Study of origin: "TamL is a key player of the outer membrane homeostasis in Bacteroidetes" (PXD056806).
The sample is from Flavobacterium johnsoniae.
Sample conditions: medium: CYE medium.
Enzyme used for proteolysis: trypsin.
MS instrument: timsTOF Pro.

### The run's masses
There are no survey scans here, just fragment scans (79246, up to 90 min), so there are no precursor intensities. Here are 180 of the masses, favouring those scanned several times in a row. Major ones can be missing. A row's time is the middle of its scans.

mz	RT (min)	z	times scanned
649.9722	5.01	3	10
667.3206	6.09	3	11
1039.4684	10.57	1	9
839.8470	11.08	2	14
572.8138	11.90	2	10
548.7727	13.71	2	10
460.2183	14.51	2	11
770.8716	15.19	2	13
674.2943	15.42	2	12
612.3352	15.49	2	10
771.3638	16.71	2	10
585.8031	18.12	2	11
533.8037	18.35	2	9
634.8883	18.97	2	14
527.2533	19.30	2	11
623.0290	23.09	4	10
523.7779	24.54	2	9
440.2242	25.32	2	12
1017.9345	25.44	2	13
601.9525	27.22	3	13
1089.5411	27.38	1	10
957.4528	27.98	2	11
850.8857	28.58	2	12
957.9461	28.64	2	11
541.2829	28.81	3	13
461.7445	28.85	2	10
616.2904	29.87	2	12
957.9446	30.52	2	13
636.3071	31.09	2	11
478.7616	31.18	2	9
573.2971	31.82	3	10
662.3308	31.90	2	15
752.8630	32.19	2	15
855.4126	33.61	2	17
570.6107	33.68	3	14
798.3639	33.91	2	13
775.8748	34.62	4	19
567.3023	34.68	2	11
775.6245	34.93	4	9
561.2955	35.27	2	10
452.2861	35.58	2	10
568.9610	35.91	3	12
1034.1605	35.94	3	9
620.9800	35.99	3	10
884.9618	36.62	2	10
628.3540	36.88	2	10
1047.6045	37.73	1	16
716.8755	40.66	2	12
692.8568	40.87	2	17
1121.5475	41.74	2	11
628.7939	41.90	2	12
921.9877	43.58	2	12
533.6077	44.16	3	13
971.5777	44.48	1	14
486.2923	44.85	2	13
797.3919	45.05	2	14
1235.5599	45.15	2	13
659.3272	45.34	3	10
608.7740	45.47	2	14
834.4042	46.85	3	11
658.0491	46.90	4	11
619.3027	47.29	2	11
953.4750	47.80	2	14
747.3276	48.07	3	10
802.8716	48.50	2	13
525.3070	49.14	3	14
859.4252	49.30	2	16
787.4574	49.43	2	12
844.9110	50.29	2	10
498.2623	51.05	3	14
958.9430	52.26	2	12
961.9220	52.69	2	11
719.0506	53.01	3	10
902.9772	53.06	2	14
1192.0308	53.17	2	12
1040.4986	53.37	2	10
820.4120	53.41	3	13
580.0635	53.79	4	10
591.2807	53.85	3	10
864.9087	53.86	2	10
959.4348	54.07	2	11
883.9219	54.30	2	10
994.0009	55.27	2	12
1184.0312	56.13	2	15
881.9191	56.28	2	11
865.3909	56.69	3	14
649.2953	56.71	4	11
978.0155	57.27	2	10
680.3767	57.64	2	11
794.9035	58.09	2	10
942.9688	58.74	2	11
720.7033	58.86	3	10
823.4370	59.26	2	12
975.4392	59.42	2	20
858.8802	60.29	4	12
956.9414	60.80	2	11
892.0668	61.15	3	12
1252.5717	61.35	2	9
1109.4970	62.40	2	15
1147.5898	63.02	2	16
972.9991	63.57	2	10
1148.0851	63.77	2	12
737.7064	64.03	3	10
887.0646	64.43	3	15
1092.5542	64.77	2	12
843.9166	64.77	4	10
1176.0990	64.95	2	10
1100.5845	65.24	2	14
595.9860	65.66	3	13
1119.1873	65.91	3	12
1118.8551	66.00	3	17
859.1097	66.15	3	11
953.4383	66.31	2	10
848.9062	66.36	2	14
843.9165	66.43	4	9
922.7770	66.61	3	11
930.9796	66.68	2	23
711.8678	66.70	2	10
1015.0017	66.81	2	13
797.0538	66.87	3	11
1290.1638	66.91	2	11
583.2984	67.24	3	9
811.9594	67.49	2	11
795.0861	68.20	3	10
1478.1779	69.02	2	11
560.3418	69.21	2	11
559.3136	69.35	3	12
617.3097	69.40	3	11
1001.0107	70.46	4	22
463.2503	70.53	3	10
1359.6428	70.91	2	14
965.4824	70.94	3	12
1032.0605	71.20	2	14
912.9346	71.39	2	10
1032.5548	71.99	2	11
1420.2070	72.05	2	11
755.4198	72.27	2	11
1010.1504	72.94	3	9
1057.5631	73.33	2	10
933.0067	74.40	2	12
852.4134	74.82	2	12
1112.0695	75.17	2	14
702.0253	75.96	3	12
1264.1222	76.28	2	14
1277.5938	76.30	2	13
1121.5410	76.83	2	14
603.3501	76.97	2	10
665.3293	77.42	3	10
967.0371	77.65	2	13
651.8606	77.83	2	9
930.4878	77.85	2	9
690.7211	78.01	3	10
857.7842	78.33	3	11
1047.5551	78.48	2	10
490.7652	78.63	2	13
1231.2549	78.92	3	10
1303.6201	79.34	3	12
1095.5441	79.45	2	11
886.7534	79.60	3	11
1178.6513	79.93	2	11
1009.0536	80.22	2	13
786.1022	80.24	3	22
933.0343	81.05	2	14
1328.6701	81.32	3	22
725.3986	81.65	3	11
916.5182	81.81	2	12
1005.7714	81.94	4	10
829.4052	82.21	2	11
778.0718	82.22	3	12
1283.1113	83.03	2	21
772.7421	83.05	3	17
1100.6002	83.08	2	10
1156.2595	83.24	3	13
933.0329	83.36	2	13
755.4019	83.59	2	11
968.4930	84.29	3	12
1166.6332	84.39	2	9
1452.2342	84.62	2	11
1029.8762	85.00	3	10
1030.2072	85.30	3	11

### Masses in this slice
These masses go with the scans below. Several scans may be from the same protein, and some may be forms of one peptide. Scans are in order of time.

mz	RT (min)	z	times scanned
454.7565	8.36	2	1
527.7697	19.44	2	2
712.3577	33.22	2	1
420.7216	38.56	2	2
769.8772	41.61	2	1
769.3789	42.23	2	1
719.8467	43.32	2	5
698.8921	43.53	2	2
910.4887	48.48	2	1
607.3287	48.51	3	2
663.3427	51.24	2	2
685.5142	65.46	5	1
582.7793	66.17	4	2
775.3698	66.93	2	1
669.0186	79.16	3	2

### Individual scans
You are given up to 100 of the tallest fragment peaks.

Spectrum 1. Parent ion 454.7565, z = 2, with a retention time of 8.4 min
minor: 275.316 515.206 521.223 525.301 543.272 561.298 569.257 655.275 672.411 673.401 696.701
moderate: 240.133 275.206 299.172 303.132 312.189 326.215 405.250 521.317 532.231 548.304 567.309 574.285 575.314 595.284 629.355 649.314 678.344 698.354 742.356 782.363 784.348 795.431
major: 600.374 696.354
Candidate sequences:
1. LVEYEKK	80%
Peaks accounted for:
y2 275.206
y4 567.309
y5 696.354
y6 795.431
y5-H2O 678.344
int VEYE 521.223

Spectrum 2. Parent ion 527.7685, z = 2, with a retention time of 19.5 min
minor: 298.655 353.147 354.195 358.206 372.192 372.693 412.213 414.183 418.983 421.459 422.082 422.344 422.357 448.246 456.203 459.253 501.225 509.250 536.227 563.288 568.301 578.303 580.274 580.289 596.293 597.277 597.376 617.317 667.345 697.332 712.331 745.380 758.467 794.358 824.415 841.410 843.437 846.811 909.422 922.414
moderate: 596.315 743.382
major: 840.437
Candidate sequences:
1. DVPFHTNPK	99%
Peaks accounted for:
y3 358.206
y4 459.253
y5 596.315
y6 743.382
y6^2 372.192
y7 840.437
b5 596.293
b6 697.332
y5-H2O 578.303
y7-NH3^2 412.213
b7-NH3 794.358
int PFHTN 597.277

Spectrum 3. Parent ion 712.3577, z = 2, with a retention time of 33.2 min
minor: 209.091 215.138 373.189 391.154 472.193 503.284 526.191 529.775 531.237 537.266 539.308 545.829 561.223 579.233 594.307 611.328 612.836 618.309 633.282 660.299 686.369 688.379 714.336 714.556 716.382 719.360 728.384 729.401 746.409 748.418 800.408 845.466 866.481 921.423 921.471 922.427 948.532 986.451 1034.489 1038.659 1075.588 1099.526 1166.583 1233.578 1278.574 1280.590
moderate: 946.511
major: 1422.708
Candidate sequences:
1. SDFQTVKDLENK	99%
Peaks accounted for:
y4 503.284
y5 618.309
y6 746.409
y7 845.466
y8 946.511
y10^2 611.328
b5 579.233
b8 921.423
y6-H2O 728.384
b5-H2O 561.223
b6-H2O 660.299

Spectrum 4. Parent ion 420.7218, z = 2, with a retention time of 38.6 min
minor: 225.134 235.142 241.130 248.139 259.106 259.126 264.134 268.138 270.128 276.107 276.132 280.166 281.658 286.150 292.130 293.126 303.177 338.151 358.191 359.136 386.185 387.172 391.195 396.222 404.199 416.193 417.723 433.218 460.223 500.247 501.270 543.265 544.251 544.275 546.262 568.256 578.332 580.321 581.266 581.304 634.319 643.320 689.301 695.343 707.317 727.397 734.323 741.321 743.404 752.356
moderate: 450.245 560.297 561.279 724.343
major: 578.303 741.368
Candidate sequences: no confident match

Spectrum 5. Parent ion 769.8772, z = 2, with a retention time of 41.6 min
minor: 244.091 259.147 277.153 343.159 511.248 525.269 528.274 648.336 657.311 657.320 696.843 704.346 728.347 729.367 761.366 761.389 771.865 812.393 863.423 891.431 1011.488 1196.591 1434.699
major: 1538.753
Candidate sequences:
1. NEVGKEAYQMLEK	99%
Peaks accounted for:
y5 648.336
y8 1011.488
y10 1196.591
b2 244.091
b3 343.159
b5 528.274
b6 657.320
b7 728.347
y12-NH3^2 704.346
b5-NH3 511.248
precursor-NH3^2 761.366
precursor 1538.753

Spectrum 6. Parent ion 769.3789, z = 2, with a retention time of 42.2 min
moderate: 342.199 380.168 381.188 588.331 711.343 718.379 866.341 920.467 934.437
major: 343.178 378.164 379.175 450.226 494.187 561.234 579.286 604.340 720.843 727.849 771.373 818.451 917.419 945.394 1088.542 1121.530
Candidate sequences:
1. VYDLLNQNQSTSR	90%
Peaks accounted for:
y4 450.226
y8 934.437
b3 378.164
b5 604.340
b6 718.379
b9 1088.542
y8-NH3 917.419
y12-NH3^2 711.343

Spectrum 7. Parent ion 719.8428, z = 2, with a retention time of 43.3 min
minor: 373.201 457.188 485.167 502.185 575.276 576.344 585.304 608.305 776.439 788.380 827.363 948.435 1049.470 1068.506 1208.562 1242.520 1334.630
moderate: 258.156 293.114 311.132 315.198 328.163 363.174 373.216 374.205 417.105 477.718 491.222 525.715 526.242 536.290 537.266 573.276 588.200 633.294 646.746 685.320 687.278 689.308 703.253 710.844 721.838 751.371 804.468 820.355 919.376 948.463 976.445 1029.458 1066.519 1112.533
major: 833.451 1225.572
Candidate sequences:
1. NVNYDPSLYPEK	90%
Peaks accounted for:
y3 373.201
y7 833.451
y8 948.463
y10 1225.572
b3 328.163
b4 491.222
y10-NH3 1208.562
b3-NH3 311.132
b9-NH3 1049.470
precursor-H2O^2 710.844
int LYP 374.205

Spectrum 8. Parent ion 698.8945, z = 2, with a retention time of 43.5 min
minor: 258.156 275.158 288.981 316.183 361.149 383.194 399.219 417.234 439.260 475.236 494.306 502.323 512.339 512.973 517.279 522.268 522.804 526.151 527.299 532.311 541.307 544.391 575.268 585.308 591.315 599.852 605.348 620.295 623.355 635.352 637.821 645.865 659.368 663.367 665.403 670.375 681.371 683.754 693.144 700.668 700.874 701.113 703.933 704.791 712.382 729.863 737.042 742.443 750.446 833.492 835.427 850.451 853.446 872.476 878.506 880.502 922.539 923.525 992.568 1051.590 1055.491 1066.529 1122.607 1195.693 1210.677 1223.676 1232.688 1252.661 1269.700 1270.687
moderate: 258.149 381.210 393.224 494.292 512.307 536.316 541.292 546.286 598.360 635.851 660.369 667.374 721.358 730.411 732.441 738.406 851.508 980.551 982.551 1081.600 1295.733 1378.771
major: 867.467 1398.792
Candidate sequences:
1. TTLTLHAIAEAQK	99%
Peaks accounted for:
y5 546.286
y6 659.368
y7 730.411
y8 867.467
y9 980.551
y10 1081.600
y10^2 541.307
y12 1295.733
b3 316.183
b4 417.234
b6 667.374
b7 738.406
b8 851.508
b9 922.539
b10 1051.590
b11 1122.607
y2-NH3 258.149
y8-NH3 850.451
b4-H2O 399.219
b5-H2O 512.307
b8-H2O 833.492
b10-H2O^2 517.279
b12-H2O 1232.688
int HAIA 393.224

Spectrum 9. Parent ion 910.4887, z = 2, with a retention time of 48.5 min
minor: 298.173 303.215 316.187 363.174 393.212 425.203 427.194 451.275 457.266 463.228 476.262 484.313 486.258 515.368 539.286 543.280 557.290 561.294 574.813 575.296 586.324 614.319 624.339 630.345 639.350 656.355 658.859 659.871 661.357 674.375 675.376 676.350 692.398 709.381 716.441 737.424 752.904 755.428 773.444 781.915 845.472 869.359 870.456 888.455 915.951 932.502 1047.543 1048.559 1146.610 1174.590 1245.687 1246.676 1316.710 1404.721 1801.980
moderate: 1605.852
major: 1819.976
Candidate sequences:
1. TITSTAVVDSESNVLKR	99%
Peaks accounted for:
y2 303.215
y4 515.368
y6 716.441
y7 845.472
y8 932.502
y9 1047.543
y10 1146.610
y11 1245.687
y12 1316.710
y12^2 658.859
y13^2 709.381
y14^2 752.904
y15 1605.852
b3 316.187
b6 575.296
b7 674.375
b8 773.444
b9 888.455
b3-H2O 298.173
b5-H2O 486.258
b6-H2O 557.290
b7-H2O 656.355
b8-H2O 755.428
b9-H2O 870.456
precursor 1819.976

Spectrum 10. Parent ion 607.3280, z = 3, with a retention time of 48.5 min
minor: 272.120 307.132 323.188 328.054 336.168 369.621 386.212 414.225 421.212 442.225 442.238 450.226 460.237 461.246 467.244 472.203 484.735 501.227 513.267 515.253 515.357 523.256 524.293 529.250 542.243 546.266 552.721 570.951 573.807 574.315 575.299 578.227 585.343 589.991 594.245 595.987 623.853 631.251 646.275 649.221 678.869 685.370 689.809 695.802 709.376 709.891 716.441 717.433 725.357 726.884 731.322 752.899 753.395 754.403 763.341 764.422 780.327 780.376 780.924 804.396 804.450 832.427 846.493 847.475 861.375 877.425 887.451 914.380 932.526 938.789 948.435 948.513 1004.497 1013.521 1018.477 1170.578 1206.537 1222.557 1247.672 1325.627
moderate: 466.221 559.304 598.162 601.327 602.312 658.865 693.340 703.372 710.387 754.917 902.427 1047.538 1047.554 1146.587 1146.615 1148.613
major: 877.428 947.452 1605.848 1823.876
Same neutral mass as scan 9, at another charge and at about the same time. The peaks in common include that scan's y4, y6, y9, y10, y12^2, y13^2, y14^2 and y15.
Candidate sequences:
1. TITSTAVVDSESNVLKR	99%
Peaks accounted for:
y4 515.357
y6 716.441
y8 932.526
y9 1047.538
y10 1146.615
y10^2 573.807
y12^2 658.865
y13^2 709.376
y14^2 752.899
y15 1605.848
b6 575.299
precursor-H2O^3 601.327

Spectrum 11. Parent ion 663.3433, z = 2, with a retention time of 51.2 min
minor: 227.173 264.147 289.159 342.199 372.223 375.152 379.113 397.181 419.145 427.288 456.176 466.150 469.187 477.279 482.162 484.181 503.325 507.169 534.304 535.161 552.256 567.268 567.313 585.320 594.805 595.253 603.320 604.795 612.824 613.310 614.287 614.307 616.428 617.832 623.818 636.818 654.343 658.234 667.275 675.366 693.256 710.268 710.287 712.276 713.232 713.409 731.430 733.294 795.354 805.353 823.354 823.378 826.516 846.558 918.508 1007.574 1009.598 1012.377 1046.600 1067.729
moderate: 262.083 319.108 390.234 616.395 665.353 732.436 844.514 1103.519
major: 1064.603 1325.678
Candidate sequences:
1. TC[+57.0215]GYIDILKDK	99%
Peaks accounted for:
y3 390.234
y4 503.325
y5 616.395
y6 731.430
y7 844.514
y8 1007.574
y9 1064.603
y10^2 612.824
b2 262.083
b3 319.108
b4 482.162
b5 595.253
b6 710.287
b7 823.354
y3-H2O 372.223
y6-H2O 713.409
y7-H2O 826.516
y9-H2O 1046.600
b7-H2O 805.353
precursor-H2O^2 654.343
precursor 1325.678
int IDI 342.199

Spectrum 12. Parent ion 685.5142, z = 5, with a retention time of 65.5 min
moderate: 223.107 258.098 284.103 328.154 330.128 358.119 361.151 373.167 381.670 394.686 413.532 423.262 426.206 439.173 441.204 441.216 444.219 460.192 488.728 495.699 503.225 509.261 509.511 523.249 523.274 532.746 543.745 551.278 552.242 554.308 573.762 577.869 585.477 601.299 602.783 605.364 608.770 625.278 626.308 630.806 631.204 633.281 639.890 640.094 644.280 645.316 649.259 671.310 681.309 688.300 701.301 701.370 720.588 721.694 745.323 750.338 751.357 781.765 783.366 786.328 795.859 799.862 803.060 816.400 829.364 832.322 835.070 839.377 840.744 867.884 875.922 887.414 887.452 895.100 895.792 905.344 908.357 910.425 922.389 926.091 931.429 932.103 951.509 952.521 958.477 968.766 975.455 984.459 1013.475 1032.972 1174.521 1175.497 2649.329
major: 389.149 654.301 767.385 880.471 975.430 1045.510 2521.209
Candidate sequences:
1. LDC[+57.0215]LENC[+57.0215]IDEENPKKYEDISAGEFLHER	90%
Peaks accounted for:
y3 441.216
y4 554.308
y5 701.370
y7 887.452
y7^2 444.219
y8 958.477
y9 1045.510
y9^2 523.249
y13^2 783.366
y26^5 639.890
b3 389.149
b6 745.323
b7 905.344
a3 361.151
y26^5 13C 640.094
Another precursor seems to contribute: ASEGNKDC[+57.0215]QLALLMNAYR (3+, m/z 685.33): y5 654.301, y6 767.385, y7 880.471, y8 951.509, b11 1174.521

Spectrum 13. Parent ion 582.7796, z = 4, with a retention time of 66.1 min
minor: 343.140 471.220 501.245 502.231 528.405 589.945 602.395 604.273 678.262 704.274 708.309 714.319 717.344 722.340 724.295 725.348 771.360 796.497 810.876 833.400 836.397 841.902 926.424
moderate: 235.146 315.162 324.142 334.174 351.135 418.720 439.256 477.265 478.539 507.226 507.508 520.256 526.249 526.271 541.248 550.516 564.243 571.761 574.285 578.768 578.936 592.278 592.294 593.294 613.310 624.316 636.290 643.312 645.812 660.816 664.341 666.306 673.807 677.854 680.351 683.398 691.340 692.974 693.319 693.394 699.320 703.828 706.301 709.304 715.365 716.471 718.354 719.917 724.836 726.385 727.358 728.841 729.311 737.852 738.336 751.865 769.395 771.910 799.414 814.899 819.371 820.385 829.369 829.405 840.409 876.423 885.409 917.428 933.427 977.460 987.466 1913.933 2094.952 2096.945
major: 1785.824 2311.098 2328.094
Candidate sequences:
1. EGDLKEFWHFGQYVDKDSK	99%
Peaks accounted for:
y4 477.265
y5 592.294
y9^2 520.256
y14 1785.824
y15 1913.933
y16^4 507.508
y18^4 550.516
b9^2 571.761
b11^2 673.807
b12^2 737.852
b13^2 819.371
b15^2 926.424
b17 2094.952
y5-H2O 574.285
y13-NH3^2 820.385
b5-NH3 526.249
b8-H2O 987.466
b10-H2O^2 636.290
b12-H2O^2 728.841
b15-H2O^2 917.428
precursor 2328.094

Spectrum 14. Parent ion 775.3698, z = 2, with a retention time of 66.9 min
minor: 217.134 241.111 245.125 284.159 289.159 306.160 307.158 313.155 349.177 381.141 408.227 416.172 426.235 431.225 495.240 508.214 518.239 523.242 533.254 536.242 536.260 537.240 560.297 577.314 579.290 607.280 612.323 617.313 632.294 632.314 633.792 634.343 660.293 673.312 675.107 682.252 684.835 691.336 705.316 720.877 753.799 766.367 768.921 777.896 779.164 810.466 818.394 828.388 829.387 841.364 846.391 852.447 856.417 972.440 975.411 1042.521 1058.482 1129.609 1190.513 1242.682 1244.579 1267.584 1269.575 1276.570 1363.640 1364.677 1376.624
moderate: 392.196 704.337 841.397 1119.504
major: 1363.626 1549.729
Candidate sequences:
1. SVPFFMHPVSDMR	99%
Peaks accounted for:
y2 306.160
y4 508.214
y5 607.280
y6 704.337
y7 841.397
y8 972.440
y9 1119.504
y10^2 633.792
y11 1363.626
b3 284.159
b4 431.225
b7 846.391
b9 1042.521
b11 1244.579
y11-H2O^2 673.312
b5-H2O 560.297
b6-H2O 691.336
b7-H2O 828.388
a7 818.394
precursor-H2O^2 766.367
precursor 1549.729
int PFF 392.196
int FMH 416.172
int PFFMH 660.293
b7-H2O 13C 829.387

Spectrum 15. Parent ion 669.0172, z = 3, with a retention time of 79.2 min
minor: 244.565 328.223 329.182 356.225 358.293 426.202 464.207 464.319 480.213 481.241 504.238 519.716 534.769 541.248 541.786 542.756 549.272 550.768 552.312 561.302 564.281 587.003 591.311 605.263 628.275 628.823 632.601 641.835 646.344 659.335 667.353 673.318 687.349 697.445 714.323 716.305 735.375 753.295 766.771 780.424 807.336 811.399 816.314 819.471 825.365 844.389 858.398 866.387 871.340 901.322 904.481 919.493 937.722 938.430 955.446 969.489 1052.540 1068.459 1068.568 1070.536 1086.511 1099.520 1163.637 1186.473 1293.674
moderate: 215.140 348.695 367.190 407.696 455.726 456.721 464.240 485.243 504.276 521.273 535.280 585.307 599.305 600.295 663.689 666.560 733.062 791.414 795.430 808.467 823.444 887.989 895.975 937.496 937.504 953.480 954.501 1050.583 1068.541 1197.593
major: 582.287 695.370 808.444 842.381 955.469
Candidate sequences:
1. VDFTHNQILEILTNYGK	99%
Peaks accounted for:
y4 481.241
y5 582.287
y6 695.370
y7 808.467
y8 937.496
y9 1050.583
y15^2 895.975
y16^2 953.480
b6 714.323
b7 842.381
b8 955.469
b9 1068.541
b9^2 534.769
b10 1197.593
b10^2 599.305
y4-NH3 464.207
y5-H2O 564.281
y7-NH3 791.414
y8-H2O 919.493
b7-NH3 825.365
b8-NH3 938.430
b14-NH3^2 811.399
int LT 215.140
int ILT 328.223
int LTN 329.182

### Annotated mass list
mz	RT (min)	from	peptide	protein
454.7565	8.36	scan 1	LVEYEKK (uncertain)	Alpha-glycosyltransferase-like protein Glycosyltransferase family 4 (A5FN53), if the peptide is right
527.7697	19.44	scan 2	DVPFHTNPK	alpha-L-fucosidase (A5FIA5)
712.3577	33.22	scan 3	SDFQTVKDLENK	ABC-type nitrate/sulfonate/bicarbonate transport system, substrate-binding protein (A0A1M6TME9)
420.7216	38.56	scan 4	unknown	-
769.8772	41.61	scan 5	NEVGKEAYQMLEK	2OG-Fe(II) oxygenase (A5FG14)
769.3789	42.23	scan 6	VYDLLNQNQSTSR	Outer membrane protein beta-barrel domain-containing protein (A5FNE1)
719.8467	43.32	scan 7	NVNYDPSLYPEK	alpha-L-fucosidase (A5FIA5)
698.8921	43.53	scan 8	TTLTLHAIAEAQK	recA
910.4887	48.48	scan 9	TITSTAVVDSESNVLKR	Outer membrane protein beta-barrel domain-containing protein (A5FNE1)
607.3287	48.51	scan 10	TITSTAVVDSESNVLKR	Outer membrane protein beta-barrel domain-containing protein (A5FNE1)
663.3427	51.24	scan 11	TC[+57.0215]GYIDILKDK	Alpha-glycosyltransferase-like protein Glycosyltransferase family 4 (A5FN53)
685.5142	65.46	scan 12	LDC[+57.0215]LENC[+57.0215]IDEENPKKYEDISAGEFLHER	2OG-Fe(II) oxygenase (A5FG14)
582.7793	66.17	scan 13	EGDLKEFWHFGQYVDKDSK	2OG-Fe(II) oxygenase (A5FG14)
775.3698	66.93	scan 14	SVPFFMHPVSDMR	2OG-Fe(II) oxygenase (A5FG14)
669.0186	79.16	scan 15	VDFTHNQILEILTNYGK	alpha-L-fucosidase (A5FIA5)

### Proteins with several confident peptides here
- Scans 2, 7 and 15: 3 peptides of alpha-L-fucosidase (Fjoh_2040, A5FIA5). These scans cover residues 148-156, 199-210 and 215-231 of its 494 residues.
- Scans 5, 12, 13 and 14: 4 peptides of 2OG-Fe(II) oxygenase (Fjoh_2839, A5FG14). These scans cover residues 94-112, 130-142 and 267-307 of its 316 residues.
- Scans 6, 9 and 10: 2 peptides of Outer membrane protein beta-barrel domain-containing protein (Fjoh_0241, A5FNE1). These scans cover residues 882-911 of its 929 residues.